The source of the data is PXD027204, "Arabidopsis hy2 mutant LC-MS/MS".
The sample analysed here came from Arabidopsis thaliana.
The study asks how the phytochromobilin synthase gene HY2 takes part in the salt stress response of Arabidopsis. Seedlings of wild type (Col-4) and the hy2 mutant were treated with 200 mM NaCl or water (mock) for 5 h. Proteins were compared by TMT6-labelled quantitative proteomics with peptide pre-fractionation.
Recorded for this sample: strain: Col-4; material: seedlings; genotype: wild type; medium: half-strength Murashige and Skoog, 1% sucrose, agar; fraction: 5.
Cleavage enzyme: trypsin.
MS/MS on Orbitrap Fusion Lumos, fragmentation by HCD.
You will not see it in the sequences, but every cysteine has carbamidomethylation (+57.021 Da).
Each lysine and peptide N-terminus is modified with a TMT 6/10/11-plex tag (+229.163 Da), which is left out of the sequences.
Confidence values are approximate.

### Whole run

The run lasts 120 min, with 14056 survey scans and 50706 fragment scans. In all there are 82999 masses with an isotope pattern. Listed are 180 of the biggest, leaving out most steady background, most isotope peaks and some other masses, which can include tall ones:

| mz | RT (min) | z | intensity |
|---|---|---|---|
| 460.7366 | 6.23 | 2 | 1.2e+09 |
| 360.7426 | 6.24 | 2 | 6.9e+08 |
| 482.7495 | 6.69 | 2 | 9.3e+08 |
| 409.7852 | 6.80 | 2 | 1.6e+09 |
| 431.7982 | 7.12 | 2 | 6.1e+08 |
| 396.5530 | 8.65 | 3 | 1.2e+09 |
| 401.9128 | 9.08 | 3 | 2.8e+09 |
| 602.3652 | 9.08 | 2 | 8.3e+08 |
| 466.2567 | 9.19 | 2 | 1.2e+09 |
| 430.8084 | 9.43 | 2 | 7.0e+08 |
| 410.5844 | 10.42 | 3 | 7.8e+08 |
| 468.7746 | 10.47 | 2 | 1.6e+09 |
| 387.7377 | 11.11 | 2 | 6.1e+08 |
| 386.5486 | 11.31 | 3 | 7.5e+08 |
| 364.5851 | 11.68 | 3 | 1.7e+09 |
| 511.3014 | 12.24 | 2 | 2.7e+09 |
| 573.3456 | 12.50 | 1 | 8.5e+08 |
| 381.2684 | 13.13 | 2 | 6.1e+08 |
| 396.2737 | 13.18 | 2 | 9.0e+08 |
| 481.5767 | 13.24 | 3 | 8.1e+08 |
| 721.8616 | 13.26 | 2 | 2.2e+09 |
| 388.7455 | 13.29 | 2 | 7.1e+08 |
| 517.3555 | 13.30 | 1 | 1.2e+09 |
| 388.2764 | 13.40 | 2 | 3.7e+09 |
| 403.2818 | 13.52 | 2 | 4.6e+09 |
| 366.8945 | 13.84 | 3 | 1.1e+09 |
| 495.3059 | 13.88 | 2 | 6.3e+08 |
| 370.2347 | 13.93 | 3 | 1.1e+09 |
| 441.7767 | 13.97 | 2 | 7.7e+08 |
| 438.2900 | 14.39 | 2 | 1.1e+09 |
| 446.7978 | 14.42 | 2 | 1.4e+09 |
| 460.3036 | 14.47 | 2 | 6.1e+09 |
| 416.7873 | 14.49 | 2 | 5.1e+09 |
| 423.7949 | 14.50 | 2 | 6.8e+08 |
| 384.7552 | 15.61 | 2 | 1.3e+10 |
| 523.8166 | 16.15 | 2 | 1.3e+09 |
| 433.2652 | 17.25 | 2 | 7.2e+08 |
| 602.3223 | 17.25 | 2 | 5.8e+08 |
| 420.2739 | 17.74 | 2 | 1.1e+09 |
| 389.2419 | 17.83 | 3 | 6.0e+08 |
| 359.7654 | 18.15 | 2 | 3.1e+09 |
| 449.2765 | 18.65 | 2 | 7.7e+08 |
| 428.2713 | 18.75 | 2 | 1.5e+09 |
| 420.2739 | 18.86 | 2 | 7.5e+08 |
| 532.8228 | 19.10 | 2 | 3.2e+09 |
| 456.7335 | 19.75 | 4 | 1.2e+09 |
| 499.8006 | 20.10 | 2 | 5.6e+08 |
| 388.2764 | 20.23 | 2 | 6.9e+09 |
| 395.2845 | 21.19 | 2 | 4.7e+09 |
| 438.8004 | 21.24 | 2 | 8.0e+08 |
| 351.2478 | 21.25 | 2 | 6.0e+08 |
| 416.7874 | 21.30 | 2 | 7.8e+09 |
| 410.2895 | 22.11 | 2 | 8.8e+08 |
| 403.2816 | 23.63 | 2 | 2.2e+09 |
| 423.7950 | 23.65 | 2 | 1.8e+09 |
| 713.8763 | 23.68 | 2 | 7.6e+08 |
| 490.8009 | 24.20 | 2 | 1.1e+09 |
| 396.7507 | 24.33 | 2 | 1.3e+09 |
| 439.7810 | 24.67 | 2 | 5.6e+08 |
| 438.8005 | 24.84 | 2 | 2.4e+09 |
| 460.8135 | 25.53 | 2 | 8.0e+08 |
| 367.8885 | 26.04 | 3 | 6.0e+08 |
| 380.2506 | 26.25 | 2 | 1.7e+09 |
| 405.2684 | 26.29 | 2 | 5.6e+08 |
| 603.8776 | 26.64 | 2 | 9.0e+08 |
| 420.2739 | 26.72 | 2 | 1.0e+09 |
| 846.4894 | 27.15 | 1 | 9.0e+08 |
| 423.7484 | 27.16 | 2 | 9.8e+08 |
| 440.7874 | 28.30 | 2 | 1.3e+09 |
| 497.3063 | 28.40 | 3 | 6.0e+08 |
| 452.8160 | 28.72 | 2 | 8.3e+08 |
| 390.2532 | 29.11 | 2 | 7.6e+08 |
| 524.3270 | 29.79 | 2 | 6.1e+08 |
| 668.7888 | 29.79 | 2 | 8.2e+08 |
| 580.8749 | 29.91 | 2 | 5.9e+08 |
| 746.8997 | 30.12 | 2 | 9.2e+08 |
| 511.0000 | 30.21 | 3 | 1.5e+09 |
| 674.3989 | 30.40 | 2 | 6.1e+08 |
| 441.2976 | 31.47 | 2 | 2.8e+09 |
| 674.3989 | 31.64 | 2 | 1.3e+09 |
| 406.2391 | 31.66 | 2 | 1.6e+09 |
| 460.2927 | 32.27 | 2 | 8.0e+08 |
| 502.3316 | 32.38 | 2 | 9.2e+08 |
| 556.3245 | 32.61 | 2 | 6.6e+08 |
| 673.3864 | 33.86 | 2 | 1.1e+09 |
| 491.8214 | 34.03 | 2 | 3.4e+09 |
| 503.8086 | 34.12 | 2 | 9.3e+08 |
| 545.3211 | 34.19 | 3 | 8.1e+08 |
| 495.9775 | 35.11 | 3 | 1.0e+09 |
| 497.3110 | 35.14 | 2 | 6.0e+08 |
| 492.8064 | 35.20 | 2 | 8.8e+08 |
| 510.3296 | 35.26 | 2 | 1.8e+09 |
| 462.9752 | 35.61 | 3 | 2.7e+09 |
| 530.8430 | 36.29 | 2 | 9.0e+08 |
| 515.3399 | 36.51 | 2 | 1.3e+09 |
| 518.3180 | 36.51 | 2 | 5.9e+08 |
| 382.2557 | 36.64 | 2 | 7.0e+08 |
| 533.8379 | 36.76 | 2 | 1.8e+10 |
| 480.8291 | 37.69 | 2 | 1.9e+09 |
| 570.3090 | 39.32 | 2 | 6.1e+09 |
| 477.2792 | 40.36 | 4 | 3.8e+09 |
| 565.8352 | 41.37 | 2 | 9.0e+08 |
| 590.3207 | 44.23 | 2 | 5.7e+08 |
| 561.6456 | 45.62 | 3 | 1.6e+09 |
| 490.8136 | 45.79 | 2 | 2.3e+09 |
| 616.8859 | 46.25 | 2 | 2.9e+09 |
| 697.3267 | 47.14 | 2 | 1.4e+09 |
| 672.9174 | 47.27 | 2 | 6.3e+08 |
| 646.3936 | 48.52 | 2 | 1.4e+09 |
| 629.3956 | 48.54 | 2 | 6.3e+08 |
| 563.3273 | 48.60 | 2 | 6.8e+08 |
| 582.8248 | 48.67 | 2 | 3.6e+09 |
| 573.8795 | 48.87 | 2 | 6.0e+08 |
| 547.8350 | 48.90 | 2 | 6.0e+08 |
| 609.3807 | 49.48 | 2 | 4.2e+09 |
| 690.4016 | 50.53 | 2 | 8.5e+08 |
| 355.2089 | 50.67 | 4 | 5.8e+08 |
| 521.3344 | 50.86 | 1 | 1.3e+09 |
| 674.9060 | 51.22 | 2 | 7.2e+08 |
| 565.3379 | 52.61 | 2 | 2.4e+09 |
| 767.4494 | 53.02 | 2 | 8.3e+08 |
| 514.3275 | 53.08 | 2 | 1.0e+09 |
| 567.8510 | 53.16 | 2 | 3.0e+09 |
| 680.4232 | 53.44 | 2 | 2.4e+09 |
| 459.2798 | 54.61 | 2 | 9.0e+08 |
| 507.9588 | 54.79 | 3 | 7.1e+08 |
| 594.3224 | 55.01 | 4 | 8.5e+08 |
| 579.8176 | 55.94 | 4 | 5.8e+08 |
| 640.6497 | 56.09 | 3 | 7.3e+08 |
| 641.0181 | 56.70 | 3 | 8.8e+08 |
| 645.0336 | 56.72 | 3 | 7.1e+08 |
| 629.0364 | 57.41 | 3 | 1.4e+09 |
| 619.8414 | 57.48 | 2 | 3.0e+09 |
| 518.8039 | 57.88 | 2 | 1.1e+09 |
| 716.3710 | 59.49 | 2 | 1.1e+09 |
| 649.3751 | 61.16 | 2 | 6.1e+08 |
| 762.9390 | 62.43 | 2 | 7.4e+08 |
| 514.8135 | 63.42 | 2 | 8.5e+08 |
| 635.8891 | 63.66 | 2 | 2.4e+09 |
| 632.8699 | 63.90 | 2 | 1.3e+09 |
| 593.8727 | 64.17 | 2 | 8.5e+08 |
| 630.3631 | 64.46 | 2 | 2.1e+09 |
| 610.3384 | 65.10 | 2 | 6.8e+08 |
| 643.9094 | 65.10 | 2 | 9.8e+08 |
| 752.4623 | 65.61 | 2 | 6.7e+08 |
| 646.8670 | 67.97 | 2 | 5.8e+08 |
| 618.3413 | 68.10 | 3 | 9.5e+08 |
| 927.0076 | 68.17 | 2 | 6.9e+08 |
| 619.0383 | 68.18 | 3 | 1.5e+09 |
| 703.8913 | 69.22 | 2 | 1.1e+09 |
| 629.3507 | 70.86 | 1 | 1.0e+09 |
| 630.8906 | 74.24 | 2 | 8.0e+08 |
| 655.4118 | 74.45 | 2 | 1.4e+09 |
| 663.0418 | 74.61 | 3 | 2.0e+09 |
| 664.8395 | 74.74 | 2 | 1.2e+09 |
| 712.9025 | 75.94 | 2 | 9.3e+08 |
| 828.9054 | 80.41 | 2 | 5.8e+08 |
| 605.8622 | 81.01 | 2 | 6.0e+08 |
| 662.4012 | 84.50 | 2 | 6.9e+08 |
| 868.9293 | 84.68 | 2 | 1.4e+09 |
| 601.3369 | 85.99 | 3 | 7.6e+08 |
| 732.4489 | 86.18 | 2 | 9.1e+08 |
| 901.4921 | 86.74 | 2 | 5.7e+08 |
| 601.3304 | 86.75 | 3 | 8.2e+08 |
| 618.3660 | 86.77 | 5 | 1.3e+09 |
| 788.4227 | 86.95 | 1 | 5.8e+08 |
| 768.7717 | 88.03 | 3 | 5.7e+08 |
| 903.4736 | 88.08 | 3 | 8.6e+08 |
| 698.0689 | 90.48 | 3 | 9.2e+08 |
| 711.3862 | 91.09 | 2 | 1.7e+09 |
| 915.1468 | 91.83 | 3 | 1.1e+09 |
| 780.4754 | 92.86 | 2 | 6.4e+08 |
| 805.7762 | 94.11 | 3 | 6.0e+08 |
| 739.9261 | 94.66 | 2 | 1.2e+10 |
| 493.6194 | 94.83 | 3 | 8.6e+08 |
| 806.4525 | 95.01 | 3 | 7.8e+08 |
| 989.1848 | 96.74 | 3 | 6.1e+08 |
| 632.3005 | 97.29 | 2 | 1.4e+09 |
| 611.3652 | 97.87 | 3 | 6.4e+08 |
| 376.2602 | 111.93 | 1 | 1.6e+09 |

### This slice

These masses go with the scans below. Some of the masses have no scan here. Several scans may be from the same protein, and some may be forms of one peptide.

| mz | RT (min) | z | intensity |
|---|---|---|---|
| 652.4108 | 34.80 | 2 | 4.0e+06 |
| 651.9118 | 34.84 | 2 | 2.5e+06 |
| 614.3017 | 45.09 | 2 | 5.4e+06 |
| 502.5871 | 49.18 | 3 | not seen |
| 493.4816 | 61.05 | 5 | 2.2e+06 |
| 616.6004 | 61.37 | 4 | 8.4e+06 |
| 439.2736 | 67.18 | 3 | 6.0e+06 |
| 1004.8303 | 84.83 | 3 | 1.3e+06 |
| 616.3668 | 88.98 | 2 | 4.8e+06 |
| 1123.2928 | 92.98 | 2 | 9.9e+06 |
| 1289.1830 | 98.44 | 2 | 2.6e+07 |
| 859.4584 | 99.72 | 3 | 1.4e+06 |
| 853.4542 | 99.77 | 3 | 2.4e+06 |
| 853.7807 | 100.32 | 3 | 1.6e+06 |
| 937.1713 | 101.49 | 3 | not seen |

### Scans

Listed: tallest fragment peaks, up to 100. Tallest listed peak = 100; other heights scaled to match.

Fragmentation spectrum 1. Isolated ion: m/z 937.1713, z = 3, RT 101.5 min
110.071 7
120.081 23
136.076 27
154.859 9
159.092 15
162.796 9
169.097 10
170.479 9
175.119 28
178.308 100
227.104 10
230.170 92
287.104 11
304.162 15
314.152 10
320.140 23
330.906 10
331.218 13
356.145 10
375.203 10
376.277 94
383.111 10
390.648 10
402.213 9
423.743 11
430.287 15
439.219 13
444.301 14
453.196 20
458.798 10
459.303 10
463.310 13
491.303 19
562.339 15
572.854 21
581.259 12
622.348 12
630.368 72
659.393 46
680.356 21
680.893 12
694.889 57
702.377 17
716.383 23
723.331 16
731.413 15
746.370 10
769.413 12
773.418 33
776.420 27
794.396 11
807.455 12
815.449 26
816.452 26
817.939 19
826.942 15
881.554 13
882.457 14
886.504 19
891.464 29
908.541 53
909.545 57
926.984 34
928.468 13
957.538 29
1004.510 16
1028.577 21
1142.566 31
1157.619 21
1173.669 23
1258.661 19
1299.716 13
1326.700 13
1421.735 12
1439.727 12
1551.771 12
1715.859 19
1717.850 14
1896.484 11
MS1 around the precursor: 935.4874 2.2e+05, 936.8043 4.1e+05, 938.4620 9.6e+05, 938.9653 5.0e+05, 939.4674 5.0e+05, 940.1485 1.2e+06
Likeliest peptide: LKSEIDDEYTEAAIAVGLEER, high, 99%
Marked peaks: 136.076 is imm. Y, 175.119 is y1, 230.170 is tag ion, 304.162 is y2, 458.798 is b4^2, 459.303 is b4^2 iso1, 572.854 is b6^2, 630.368 is b7^2, 694.889 is b8^2, 702.377 is y6, 773.418 is y7, 776.420 is b9^2, 817.939 is b10-18^2, 826.942 is b10^2, 882.457 is b11-18^2, 886.504 is y8, 891.464 is b11^2, 926.984 is b12^2, 957.538 is y9, 1028.577 is y10, 1157.619 is y11, 1258.661 is y12, 1421.735 is y13

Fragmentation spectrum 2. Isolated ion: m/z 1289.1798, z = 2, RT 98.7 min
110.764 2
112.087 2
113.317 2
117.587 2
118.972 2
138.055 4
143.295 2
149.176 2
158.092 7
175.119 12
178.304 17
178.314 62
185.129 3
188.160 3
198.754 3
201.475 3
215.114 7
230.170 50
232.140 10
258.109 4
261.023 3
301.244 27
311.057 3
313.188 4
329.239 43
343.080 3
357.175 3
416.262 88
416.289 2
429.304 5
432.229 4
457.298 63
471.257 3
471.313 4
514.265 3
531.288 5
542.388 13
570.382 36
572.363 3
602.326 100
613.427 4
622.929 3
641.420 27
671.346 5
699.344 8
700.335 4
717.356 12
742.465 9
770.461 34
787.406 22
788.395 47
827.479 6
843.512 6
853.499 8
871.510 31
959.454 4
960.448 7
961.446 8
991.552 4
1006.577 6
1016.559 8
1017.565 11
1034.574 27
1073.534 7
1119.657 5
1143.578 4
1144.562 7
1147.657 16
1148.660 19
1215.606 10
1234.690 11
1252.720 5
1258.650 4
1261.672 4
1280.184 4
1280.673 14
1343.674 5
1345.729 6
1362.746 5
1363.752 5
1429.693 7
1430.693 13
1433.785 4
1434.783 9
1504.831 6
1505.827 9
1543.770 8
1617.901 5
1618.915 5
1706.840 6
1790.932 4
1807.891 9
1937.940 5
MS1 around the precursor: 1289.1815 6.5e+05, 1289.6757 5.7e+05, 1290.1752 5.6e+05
Likeliest peptide: VQLAETYLSQAALGDAN(deam)ADAIGR, high, 98%
Marked peaks: 112.087 is imm. R-17, 158.092 is y1-17, 175.119 is y1, 185.129 is int. LA, 215.114 is y2-17, 230.170 is tag ion, 232.140 is y2, 258.109 is int. AN(deam)A, 301.244 is a1, 313.188 is int. QLA, 329.239 is b1, 357.175 is int. ALGD, 416.262 is y4, 429.304 is a2, 457.298 is b2, 514.265 is y5-17, 531.288 is y5, 542.388 is a3, 570.382 is b3, 602.326 is y6, 613.427 is a4, 641.420 is b4, 699.344 is y7-18, 700.335 is y7-17, 717.356 is y7, 742.465 is a5, 770.461 is b5, 788.395 is y8, 843.512 is a6, 853.499 is b6-18, 871.510 is b6, 960.448 is y10, 961.446 is y10 iso1, 1006.577 is a7, 1016.559 is b7-18, 1017.565 is b7-18 iso1, 1034.574 is b7, 1073.534 is y11, 1119.657 is a8, 1144.562 is y12, 1147.657 is b8, 1148.660 is b8 iso1, 1215.606 is y13, 1234.690 is b9, 1280.673 is parent-17^2, 1345.729 is b10-17, 1362.746 is b10, 1363.752 is b10 iso1, 1430.693 is y15, 1433.785 is b11, 1504.831 is b12, 1505.827 is b12 iso1, 1543.770 is y16, 1617.901 is b13, 1618.915 is b13 iso1, 1706.840 is y17, 1807.891 is y18

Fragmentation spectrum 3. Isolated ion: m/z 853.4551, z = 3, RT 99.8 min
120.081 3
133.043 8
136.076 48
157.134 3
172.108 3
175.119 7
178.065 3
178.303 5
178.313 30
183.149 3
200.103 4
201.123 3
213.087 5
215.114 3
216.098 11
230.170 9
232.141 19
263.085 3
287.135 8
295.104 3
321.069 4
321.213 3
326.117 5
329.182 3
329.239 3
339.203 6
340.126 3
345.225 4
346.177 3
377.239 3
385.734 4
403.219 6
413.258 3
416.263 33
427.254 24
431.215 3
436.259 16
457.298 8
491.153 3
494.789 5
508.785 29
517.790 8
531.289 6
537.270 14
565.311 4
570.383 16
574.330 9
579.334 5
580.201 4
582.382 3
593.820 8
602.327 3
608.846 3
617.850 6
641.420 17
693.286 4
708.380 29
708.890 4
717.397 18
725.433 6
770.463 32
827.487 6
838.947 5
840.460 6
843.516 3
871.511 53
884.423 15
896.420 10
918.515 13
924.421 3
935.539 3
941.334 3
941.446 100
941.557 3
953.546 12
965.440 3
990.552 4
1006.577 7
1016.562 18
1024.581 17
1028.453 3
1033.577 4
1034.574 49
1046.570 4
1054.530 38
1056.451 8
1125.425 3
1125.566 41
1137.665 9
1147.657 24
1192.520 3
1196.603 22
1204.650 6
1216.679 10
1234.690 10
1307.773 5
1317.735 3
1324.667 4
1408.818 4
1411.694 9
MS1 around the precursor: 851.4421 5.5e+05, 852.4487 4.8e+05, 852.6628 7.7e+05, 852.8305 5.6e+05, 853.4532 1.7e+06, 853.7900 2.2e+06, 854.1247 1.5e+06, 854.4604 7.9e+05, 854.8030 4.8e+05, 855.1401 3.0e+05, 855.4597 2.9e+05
Compared with scan 2, this peptide measures about 19.00 Da lighter. Shared peaks include that scan's b7, b8, b9, y1, y2, y4, y5 and y6. Shifted by that mass: that scan's y10 to 941.446, y11 to 1054.530, y12 to 1125.566, y13 to 1196.603, y15 to 1411.694.
Likeliest peptide: VQLAETYLSQAALGD(-h2o)ANADAIGR, fairly high, 85%
Marked peaks: 136.076 is imm. Y, 172.108 is int. QA-28, 175.119 is y1, 200.103 is int. QA, 201.123 is int. LS, 215.114 is y2-17, 216.098 is int. SQ, 230.170 is tag ion, 232.141 is y2, 287.135 is int. SQA, 329.182 is int. LSQ, 329.239 is b1, 340.126 is int. GD(-h2o)AN, 345.225 is y3, 416.263 is y4, 457.298 is b2, 531.289 is y5, 570.383 is b3, 602.327 is y6, 641.420 is b4, 770.463 is b5, 843.516 is a6, 871.511 is b6, 884.423 is y9, 924.421 is y10-17, 941.446 is y10, 1006.577 is a7, 1016.562 is b7-18, 1034.574 is b7, 1054.530 is y11, 1125.566 is y12, 1147.657 is b8, 1196.603 is y13, 1216.679 is b9-18, 1234.690 is b9, 1324.667 is y14, 1411.694 is y15

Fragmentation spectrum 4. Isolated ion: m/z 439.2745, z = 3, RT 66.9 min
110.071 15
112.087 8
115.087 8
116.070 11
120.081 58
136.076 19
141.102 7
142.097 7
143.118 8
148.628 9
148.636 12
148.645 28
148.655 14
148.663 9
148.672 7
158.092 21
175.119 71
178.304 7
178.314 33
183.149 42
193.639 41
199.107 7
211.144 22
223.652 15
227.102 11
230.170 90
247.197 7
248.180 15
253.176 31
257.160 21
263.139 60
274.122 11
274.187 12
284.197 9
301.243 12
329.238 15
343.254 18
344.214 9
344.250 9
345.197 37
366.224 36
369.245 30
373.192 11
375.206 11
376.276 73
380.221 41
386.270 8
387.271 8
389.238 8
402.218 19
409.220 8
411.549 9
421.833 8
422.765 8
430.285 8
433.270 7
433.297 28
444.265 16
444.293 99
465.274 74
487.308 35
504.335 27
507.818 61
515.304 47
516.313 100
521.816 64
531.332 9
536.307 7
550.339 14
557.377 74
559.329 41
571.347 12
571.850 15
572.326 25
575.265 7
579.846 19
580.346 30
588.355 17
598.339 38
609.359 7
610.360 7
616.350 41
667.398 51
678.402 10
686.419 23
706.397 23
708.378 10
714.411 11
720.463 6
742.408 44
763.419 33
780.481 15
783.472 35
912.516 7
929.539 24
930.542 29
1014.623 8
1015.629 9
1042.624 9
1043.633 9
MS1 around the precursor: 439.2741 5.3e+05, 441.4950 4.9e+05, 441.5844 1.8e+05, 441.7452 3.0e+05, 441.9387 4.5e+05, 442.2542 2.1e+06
Likeliest peptide: RFPELGLVR, high, 99%
Marked peaks: 112.087 is imm. R-17, 120.081 is imm. F, 158.092 is y1-17, 175.119 is y1, 193.639 is b1^2, 230.170 is tag ion, 257.160 is y2-17, 274.187 is y2, 284.197 is int. LGL, 380.221 is b4^2, 386.270 is b1, 387.271 is y3, 433.270 is parent-18^3, 444.293 is y4, 465.274 is b6^2, 516.313 is b2-17, 521.816 is b7^2, 557.377 is y5, 571.347 is b8^2, 571.850 is b8^2 iso1, 609.359 is int. PELGLV, 686.419 is y6, 742.408 is b4-17, 783.472 is y7, 912.516 is b6-17, 929.539 is b6, 930.542 is y8, 1014.623 is a7, 1015.629 is a7 iso1, 1042.624 is b7, 1043.633 is b7 iso1

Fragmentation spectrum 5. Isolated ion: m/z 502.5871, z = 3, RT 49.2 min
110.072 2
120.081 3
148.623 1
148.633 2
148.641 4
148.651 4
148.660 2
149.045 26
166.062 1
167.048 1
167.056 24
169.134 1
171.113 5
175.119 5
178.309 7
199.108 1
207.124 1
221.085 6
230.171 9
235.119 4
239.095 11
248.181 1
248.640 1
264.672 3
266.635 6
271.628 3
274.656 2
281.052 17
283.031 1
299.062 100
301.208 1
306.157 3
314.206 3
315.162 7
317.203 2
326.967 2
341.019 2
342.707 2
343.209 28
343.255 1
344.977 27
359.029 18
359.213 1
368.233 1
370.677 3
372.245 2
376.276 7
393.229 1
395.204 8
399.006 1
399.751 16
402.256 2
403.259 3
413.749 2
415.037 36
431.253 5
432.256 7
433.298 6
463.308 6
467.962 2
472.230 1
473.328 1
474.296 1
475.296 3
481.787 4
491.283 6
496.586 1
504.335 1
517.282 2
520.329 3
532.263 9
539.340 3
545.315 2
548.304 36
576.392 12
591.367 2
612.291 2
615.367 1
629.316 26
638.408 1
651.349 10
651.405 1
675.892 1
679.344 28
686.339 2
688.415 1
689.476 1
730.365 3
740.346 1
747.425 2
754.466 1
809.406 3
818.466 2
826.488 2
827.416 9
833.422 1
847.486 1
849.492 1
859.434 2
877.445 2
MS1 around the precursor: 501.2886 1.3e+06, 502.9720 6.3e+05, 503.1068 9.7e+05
Likeliest peptide: NFGMPTPHGYR, fairly high, 90%
Marked peaks: 110.072 is imm. H, 120.081 is imm. F, 175.119 is y1, 230.171 is tag ion, 266.635 is y4^2, 315.162 is y5^2, 395.204 is y3, 491.283 is b2, 496.586 is parent-18^3, 532.263 is y4, 548.304 is b3, 612.291 is y5-17, 629.316 is y5, 651.349 is a4, 679.344 is b4, 730.365 is y6, 809.406 is y7-18, 827.416 is y7, 859.434 is b6-18, 877.445 is b6

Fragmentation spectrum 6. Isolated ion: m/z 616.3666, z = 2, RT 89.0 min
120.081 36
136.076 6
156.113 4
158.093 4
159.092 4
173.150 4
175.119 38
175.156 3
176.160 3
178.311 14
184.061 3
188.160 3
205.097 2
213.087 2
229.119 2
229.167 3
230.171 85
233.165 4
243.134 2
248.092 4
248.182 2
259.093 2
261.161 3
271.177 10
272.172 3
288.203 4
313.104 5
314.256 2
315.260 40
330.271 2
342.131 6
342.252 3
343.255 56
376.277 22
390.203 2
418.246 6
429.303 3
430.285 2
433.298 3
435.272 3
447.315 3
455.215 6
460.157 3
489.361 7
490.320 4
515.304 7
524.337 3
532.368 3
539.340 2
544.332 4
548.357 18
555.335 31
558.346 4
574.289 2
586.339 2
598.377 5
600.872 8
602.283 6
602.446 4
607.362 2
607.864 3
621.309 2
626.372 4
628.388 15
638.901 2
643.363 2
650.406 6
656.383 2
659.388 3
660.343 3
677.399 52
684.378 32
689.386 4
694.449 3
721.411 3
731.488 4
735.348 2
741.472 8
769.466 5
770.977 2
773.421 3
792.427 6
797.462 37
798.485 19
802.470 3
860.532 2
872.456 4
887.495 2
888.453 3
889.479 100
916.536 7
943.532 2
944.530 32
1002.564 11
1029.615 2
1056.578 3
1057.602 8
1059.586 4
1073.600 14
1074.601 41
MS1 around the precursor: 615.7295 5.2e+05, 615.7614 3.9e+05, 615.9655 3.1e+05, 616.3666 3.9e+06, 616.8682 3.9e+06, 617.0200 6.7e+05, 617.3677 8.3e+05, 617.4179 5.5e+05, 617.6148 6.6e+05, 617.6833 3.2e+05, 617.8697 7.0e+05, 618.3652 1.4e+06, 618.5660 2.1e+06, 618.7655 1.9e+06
Likeliest peptide: LPDELFIR, high, 99%
Marked peaks: 120.081 is imm. F, 158.093 is y1-17, 175.119 is y1, 213.087 is int. PD, 230.171 is tag ion, 233.165 is int. LF-28, 243.134 is int. EL, 261.161 is int. LF, 271.177 is y2-17, 288.203 is y2, 315.260 is a1, 342.131 is int. PDE, 343.255 is b1, 390.203 is int. ELF, 418.246 is y3-17, 435.272 is y3, 455.215 is int. PDEL, 548.357 is y4, 555.335 is b3, 602.283 is int. PDELF, 607.362 is parent-18^2, 607.864 is parent-18^2 iso1, 656.383 is a4, 659.388 is y5-18, 677.399 is y5, 684.378 is b4, 769.466 is a5, 792.427 is y6, 797.462 is b5, 872.456 is y7-17, 889.479 is y7, 916.536 is a6, 944.530 is b6

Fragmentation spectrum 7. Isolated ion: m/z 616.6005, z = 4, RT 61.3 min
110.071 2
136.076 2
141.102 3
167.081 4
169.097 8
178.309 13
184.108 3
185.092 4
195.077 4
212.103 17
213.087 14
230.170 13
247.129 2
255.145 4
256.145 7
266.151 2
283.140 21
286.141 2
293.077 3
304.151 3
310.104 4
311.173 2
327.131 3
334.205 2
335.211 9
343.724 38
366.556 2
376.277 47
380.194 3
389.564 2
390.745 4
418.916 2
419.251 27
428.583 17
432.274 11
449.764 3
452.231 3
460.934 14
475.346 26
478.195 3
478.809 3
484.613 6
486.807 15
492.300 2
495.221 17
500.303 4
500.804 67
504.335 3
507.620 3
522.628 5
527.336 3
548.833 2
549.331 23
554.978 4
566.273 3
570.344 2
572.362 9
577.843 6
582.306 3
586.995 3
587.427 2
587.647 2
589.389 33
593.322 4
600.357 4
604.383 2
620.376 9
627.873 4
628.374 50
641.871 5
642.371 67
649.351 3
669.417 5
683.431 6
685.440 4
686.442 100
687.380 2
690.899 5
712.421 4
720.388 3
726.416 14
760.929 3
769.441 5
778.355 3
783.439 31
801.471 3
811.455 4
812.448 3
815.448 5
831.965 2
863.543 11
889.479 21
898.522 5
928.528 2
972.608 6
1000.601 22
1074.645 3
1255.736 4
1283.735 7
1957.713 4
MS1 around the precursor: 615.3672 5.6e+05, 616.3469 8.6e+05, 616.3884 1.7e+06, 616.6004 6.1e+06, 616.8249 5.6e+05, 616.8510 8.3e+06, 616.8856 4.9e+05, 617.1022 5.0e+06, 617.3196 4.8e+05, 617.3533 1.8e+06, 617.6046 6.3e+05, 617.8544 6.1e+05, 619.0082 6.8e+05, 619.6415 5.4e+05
Likeliest peptide: KFEHPWPANPDPNVK, high, 99%
Marked peaks: 110.071 is imm. H, 141.102 is int. PA-28, 169.097 is int. PA, 184.108 is int. NP-28, 185.092 is int. PD-28, 212.103 is int. NP, 213.087 is int. PD, 230.170 is tag ion, 283.140 is int. PAN, 311.173 is int. PNV, 327.131 is int. NPD, 334.205 is b4^3, 335.211 is y4-17^2, 343.724 is y4^2, 366.556 is b5^3, 376.277 is y1, 380.194 is int. PANP, 428.583 is b6^3, 432.274 is b3^2, 449.764 is y6^2, 452.231 is int. PWPA, 460.934 is b7^3, 475.346 is y2, 484.613 is b8^3, 495.221 is int. PANPD, 500.804 is b4^2, 522.628 is b9^3, 549.331 is b5^2, 554.978 is b10^3, 566.273 is int. PWPAN, 572.362 is y3-17, 587.427 is b1, 589.389 is y3, 593.322 is b11^3, 642.371 is b6^2, 669.417 is y4-17, 686.442 is y4, 690.899 is b7^2, 726.416 is b8^2, 783.439 is b9^2, 801.471 is y5, 831.965 is b10^2, 863.543 is b3, 889.479 is b11^2, 898.522 is y6, 972.608 is a4, 1000.601 is b4, 1255.736 is a6, 1283.735 is b6

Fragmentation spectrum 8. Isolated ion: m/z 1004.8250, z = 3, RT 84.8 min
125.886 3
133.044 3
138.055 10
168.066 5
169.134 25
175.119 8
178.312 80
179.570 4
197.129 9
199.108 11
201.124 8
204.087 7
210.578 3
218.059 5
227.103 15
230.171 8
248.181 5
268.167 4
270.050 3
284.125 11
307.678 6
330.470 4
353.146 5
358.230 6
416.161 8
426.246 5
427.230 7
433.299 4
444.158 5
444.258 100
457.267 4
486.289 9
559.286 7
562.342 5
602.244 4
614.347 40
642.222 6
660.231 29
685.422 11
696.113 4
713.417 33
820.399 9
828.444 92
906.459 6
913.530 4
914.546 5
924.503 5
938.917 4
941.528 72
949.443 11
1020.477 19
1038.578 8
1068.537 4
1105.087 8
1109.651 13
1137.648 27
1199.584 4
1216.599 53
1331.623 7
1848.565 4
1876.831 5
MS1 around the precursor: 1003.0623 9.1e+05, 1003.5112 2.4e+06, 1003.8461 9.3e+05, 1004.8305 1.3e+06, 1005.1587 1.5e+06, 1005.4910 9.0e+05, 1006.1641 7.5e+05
Likeliest peptide: GAQQVN(deam)LPVPEGCTDPVAENFDPTAR, high, 99%
Marked peaks: 133.044 is imm. C(cam), 169.134 is int. PV-28, 175.119 is y1, 197.129 is int. PV, 199.108 is int. PT, 218.059 is int. GC, 227.103 is int. PE, 230.171 is tag ion, 268.167 is int. PVA, 284.125 is int. PEG, 358.230 is b2, 426.246 is y4-18, 427.230 is y4-17, 444.158 is int. PEGC, 444.258 is y4, 486.289 is b3, 559.286 is y5, 614.347 is b4, 660.231 is int. PEGCTD, 685.422 is a5, 713.417 is b5, 820.399 is y7, 828.444 is b6, 913.530 is a7, 924.503 is b7-17, 941.528 is b7, 949.443 is y8, 1020.477 is y9, 1038.578 is b8, 1109.651 is a9, 1137.648 is b9, 1216.599 is y11, 1331.623 is y12

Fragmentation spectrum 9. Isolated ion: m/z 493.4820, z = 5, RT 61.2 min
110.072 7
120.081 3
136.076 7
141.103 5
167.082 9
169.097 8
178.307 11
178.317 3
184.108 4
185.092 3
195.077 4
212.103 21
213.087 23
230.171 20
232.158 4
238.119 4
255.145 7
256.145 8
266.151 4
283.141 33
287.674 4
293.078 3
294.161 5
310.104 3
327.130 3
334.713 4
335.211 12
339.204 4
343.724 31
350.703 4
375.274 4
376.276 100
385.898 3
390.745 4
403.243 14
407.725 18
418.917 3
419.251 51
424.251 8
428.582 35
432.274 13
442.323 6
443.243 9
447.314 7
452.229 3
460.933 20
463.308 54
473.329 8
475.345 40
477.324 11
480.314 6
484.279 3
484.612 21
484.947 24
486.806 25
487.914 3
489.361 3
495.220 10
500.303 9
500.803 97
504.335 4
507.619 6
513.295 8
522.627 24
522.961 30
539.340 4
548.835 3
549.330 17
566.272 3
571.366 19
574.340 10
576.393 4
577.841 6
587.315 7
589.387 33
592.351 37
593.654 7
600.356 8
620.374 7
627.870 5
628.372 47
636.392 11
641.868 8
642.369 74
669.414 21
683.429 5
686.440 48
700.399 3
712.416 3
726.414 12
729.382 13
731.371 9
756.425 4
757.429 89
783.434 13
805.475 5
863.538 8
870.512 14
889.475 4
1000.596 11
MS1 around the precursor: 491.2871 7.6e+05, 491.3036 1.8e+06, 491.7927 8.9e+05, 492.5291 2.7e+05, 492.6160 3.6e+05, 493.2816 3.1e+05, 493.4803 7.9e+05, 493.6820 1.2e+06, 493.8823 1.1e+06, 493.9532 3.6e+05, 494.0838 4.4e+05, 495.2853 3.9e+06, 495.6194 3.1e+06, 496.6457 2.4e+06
Same neutral mass as scan 7, at another charge and at about the same time. Recurring here: scan 7's b9^2, b9^3, b11^2, y1, y2, y3, y4 and y4^2.
Likeliest peptide: KFEHPWPANPDPNVK, high, 99%
Marked peaks: 110.072 is imm. H, 120.081 is imm. F, 141.103 is int. PA-28, 169.097 is int. PA, 184.108 is int. NP-28, 185.092 is int. PD-28, 212.103 is int. NP, 213.087 is int. PD, 230.171 is tag ion, 283.141 is int. PAN, 327.130 is int. NPD, 335.211 is y4-17^2, 343.724 is y4^2, 376.276 is y1, 428.582 is b6^3, 432.274 is b3^2, 452.229 is int. PWPA, 460.933 is b7^3, 475.345 is y2, 484.612 is b8^3, 484.947 is b8^3 iso1, 495.220 is int. PANPD, 500.803 is b4^2, 522.627 is b9^3, 522.961 is b9^3 iso1, 549.330 is b5^2, 566.272 is int. PWPAN, 589.387 is y3, 642.369 is b6^2, 669.414 is y4-17, 686.440 is y4, 726.414 is b8^2, 783.434 is b9^2, 863.538 is b3, 889.475 is b11^2, 1000.596 is b4

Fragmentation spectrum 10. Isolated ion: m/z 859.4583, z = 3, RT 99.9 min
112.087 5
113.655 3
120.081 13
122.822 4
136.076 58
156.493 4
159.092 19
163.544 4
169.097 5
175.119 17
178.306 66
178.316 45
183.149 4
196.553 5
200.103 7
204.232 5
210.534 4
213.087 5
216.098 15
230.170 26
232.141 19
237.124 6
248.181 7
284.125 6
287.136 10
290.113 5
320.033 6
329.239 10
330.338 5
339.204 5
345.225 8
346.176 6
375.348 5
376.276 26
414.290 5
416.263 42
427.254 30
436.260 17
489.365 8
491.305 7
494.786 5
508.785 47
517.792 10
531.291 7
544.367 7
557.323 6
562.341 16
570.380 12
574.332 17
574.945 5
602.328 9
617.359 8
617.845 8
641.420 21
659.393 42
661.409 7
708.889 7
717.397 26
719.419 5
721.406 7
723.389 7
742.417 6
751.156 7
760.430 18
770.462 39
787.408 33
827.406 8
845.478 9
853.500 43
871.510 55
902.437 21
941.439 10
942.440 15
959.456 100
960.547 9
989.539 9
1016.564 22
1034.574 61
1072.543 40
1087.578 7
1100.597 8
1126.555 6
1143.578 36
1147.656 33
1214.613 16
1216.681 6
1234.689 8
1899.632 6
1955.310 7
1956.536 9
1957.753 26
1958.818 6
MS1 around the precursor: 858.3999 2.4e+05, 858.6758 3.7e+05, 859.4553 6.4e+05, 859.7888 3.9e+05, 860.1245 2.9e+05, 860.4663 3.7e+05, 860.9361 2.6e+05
Against scan 2, this peptide measures about 0.99 Da lighter. The peaks in common include scan 2's b7, b8, b9, y1, y2, y4, y5 and y6. Moved by the same mass: that scan's y8 to 787.408, y10 to 959.456, y11 to 1072.543, y12 to 1143.578, y13 to 1214.613.
Likeliest peptide: VQLAETYLSQAALGDANADAIGR, high, 99%
Marked peaks: 112.087 is imm. R-17, 136.076 is imm. Y, 175.119 is y1, 200.103 is int. QA, 216.098 is int. SQ, 230.170 is tag ion, 232.141 is y2, 287.136 is int. SQA, 329.239 is b1, 345.225 is y3, 416.263 is y4, 531.291 is y5, 570.380 is b3, 602.328 is y6, 641.420 is b4, 770.462 is b5, 787.408 is y8, 853.500 is b6-18, 871.510 is b6, 902.437 is y9, 941.439 is y10-18, 959.456 is y10, 1016.564 is b7-18, 1034.574 is b7, 1072.543 is y11, 1126.555 is y12-17, 1143.578 is y12, 1147.656 is b8, 1214.613 is y13, 1216.681 is b9-18, 1234.689 is b9

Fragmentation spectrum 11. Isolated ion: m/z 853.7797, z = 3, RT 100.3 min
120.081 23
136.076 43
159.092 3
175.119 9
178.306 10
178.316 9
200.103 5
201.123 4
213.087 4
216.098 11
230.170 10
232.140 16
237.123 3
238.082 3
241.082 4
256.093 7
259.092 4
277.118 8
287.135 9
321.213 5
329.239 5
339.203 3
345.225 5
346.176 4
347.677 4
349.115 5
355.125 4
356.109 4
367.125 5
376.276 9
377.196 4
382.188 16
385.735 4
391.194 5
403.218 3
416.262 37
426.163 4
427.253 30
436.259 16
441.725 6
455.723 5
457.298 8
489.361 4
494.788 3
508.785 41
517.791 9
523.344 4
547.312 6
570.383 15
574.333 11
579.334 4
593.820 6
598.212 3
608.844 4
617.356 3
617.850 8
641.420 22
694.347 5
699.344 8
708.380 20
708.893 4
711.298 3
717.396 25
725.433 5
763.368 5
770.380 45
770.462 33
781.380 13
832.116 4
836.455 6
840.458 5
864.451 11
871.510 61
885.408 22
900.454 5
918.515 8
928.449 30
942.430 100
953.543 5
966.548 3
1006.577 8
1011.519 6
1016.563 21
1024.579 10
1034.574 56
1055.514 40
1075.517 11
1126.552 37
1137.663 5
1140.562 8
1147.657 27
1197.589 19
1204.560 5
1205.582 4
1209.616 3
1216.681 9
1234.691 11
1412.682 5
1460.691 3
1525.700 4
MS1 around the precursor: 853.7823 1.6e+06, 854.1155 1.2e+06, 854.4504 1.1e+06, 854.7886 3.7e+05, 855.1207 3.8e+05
Against scan 10, this peptide measures about 17.04 Da lighter. The peaks in common include scan 10's b6, b7, b8, b9, y1, y2, y3 and y4. Moved by the same mass: that scan's y8 to 770.380, y9 to 885.408, y10 to 942.430, y11 to 1055.514, y12 to 1126.552.
Likeliest peptide: VQLAETYLSQAALGDAN(-nh3)ADAIGR, medium, 70%
Marked peaks: 136.076 is imm. Y, 175.119 is y1, 200.103 is int. QA, 201.123 is int. LS, 216.098 is int. SQ, 230.170 is tag ion, 232.140 is y2, 287.135 is int. SQA, 329.239 is b1, 345.225 is y3, 355.125 is int. DAN(-nh3)A, 416.262 is y4, 457.298 is b2, 570.383 is b3, 641.420 is b4, 699.344 is y7, 770.380 is y8, 770.462 is b5, 871.510 is b6, 885.408 is y9, 942.430 is y10, 1006.577 is a7, 1016.563 is b7-18, 1034.574 is b7, 1055.514 is y11, 1126.552 is y12, 1147.657 is b8, 1197.589 is y13, 1216.681 is b9-18, 1234.691 is b9, 1412.682 is y15

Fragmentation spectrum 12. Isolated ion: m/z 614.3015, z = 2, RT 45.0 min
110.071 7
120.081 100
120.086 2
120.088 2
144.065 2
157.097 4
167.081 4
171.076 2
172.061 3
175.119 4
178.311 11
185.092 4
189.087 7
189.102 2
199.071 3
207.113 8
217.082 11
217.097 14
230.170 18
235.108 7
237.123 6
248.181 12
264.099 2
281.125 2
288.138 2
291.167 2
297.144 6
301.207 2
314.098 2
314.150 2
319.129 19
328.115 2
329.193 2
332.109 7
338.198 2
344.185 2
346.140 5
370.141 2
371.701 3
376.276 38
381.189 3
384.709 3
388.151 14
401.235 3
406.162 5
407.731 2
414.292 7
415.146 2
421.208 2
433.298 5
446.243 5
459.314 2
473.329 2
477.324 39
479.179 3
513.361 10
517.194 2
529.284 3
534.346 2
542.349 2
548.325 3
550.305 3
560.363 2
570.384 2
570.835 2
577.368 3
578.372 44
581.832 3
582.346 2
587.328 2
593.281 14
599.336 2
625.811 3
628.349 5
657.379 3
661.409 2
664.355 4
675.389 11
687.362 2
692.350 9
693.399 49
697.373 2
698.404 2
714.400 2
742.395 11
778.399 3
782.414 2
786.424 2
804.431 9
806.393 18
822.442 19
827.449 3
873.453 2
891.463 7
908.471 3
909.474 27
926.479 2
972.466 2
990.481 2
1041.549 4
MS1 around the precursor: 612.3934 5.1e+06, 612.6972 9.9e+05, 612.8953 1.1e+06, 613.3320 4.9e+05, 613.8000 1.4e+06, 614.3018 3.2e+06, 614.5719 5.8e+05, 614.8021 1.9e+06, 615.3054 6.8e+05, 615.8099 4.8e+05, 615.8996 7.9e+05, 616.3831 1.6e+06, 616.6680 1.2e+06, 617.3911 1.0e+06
Likeliest peptide: SEM(ox)VNPSFA at M+1, very low, 35%
Marked peaks: 120.081 is imm. F, 230.170 is tag ion, 237.123 is y2, 421.208 is y4, 446.243 is b2, 529.284 is b3-64, 593.281 is b3, 628.349 is b4-64, 664.355 is a4, 692.350 is b4, 742.395 is b5-64, 778.399 is a5, 806.393 is b5, 926.479 is b7-64, 972.466 is b7-18, 990.481 is b7

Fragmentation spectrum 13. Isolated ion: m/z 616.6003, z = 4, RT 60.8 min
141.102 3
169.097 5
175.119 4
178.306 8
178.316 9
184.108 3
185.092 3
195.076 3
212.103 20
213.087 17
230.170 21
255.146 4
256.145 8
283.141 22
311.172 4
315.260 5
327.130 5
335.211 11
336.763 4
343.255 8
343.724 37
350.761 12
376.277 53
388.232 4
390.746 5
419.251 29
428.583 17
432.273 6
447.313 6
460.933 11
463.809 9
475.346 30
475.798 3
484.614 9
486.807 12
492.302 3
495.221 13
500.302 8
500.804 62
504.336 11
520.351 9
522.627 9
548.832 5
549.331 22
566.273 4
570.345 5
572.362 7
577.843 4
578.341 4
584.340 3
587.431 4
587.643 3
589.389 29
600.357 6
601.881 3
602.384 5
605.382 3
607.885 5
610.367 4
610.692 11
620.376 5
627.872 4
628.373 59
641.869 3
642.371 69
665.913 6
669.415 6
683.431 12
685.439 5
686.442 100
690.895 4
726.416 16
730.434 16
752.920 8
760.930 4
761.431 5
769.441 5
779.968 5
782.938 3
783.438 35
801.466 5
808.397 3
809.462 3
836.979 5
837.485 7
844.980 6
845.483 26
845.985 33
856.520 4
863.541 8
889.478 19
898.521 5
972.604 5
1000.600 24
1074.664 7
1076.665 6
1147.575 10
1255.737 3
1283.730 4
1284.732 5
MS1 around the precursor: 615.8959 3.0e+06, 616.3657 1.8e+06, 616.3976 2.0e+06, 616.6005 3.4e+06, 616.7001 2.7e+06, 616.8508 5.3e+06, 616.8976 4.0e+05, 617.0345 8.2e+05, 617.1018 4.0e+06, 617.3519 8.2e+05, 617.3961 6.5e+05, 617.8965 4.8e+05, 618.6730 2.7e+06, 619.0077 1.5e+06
The same precursor as scan 7. Shared peaks include scan 7's b11^2, y1, y2, y3, y4, y4^2, y5 and y6.
Likeliest peptide: KFEHPWPANPDPNVK, high, 99%
Marked peaks: 141.102 is int. PA-28, 169.097 is int. PA, 184.108 is int. NP-28, 185.092 is int. PD-28, 212.103 is int. NP, 213.087 is int. PD, 230.170 is tag ion, 283.141 is int. PAN, 311.172 is int. PNV, 327.130 is int. NPD, 335.211 is y4-17^2, 343.724 is y4^2, 376.277 is y1, 428.583 is b6^3, 432.273 is b3^2, 460.933 is b7^3, 475.346 is y2, 484.614 is b8^3, 495.221 is int. PANPD, 500.804 is b4^2, 522.627 is b9^3, 549.331 is b5^2, 566.273 is int. PWPAN, 572.362 is y3-17, 587.431 is b1, 589.389 is y3, 642.371 is b6^2, 669.415 is y4-17, 686.442 is y4, 690.895 is b7^2, 726.416 is b8^2, 783.438 is b9^2, 801.466 is y5, 863.541 is b3, 889.478 is b11^2, 898.521 is y6, 972.604 is a4, 1000.600 is b4, 1255.737 is a6, 1283.730 is b6, 1284.732 is b6 iso1

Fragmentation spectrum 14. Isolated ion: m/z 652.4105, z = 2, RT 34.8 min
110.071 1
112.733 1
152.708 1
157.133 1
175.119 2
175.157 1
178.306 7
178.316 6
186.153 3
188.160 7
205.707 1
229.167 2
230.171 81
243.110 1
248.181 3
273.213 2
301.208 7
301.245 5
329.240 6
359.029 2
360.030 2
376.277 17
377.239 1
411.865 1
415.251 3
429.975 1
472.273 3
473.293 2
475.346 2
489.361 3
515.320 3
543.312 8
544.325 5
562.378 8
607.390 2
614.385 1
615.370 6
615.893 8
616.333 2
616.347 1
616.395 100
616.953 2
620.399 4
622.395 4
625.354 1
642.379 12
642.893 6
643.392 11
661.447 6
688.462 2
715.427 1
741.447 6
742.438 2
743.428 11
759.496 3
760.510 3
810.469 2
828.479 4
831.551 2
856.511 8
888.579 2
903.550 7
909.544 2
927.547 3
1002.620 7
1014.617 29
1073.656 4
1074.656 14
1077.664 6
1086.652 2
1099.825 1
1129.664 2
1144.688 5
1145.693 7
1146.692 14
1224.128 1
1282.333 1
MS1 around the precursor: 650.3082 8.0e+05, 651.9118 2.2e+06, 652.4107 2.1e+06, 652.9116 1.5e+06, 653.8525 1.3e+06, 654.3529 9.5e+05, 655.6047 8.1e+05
Likeliest peptide: ANGAVVSVK at M+1, fairly high, 90%
Marked peaks: 230.171 is tag ion, 243.110 is int. NGA, 273.213 is a1, 301.208 is b1, 376.277 is y1, 415.251 is b2, 472.273 is b3, 475.346 is y2, 543.312 is b4, 562.378 is y3, 614.385 is a5, 625.354 is b5-17, 642.379 is b5, 661.447 is y4, 741.447 is b6, 760.510 is y5, 810.469 is b7-18, 828.479 is b7, 831.551 is y6, 888.579 is y7, 909.544 is b8-18, 927.547 is b8, 1002.620 is y8

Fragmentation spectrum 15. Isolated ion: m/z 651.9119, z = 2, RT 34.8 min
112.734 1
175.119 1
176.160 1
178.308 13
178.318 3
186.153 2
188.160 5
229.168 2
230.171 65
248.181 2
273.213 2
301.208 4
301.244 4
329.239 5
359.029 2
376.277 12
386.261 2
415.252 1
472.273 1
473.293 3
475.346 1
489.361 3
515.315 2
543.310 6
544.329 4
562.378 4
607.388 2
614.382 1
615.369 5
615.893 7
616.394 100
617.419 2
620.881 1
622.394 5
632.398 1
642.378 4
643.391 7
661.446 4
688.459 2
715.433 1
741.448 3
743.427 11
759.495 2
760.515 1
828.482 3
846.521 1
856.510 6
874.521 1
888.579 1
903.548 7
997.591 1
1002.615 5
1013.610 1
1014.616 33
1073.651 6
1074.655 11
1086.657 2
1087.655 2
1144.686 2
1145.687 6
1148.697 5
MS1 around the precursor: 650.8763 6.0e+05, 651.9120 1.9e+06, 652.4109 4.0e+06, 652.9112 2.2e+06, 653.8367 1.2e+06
Likeliest peptide: ANGAVVSVK, fairly high, 90%
Marked peaks: 230.171 is tag ion, 273.213 is a1, 301.208 is b1, 376.277 is y1, 415.252 is b2, 472.273 is b3, 475.346 is y2, 515.315 is a4, 543.310 is b4, 562.378 is y3, 614.382 is a5, 642.378 is b5, 661.446 is y4, 741.448 is b6, 760.515 is y5, 828.482 is b7, 888.579 is y7, 1002.615 is y8

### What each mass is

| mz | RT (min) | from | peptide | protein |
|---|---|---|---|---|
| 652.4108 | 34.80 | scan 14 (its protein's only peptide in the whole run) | ANGAVVSVK at M+1 | RDL2 (rests on one peptide) |
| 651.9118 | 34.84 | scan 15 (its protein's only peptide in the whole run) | ANGAVVSVK | RDL2 (rests on one peptide) |
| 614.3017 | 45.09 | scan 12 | SEM(ox)VNPSFA at M+1 (only a guess) | CAC3, if the peptide is right |
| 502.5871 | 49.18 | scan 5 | NFGMPTPHGYR | CAC3 |
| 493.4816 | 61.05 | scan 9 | KFEHPWPANPDPNVK | CAC3 |
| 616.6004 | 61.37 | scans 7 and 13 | KFEHPWPANPDPNVK | CAC3 |
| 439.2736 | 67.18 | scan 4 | RFPELGLVR | At1g30700 |
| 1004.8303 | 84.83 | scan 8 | GAQQVN(deam)LPVPEGCTDPVAENFDPTAR | RCA |
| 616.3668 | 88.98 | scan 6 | LPDELFIR | At1g30700 |
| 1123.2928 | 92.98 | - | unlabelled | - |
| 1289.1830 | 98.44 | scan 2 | VQLAETYLSQAALGDAN(deam)ADAIGR | RCA |
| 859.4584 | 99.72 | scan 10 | VQLAETYLSQAALGDANADAIGR | RCA |
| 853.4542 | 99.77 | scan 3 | VQLAETYLSQAALGD(-h2o)ANADAIGR | RCA |
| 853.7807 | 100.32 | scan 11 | VQLAETYLSQAALGDAN(-nh3)ADAIGR (uncertain) | RCA, if the peptide is right |
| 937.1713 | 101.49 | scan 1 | LKSEIDDEYTEAAIAVGLEER | CAC3 |

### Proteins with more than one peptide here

- Scans 1, 5, 7, 9 and 13: 3 peptides of Acetyl-coenzyme A carboxylase carboxyl transferase subunit alpha, chloroplastic (CAC3, Q9LD43). These scans cover residues 62-76, 220-230 and 470-490 of its 769 residues. Scan 12 may belong here too.
- Scans 2, 3, 8 and 10: 2 peptides of Ribulose bisphosphate carboxylase/oxygenase activase, chloroplastic (RCA, P10896). These scans cover residues 410-432 and 439-464 of its 474 residues. Scan 11 may belong here too.
- Scans 4 and 6: 2 peptides of Berberine bridge enzyme-like 8 (At1g30700, Q9SA85). These scans cover residues 278-285 and 323-331 of its 527 residues.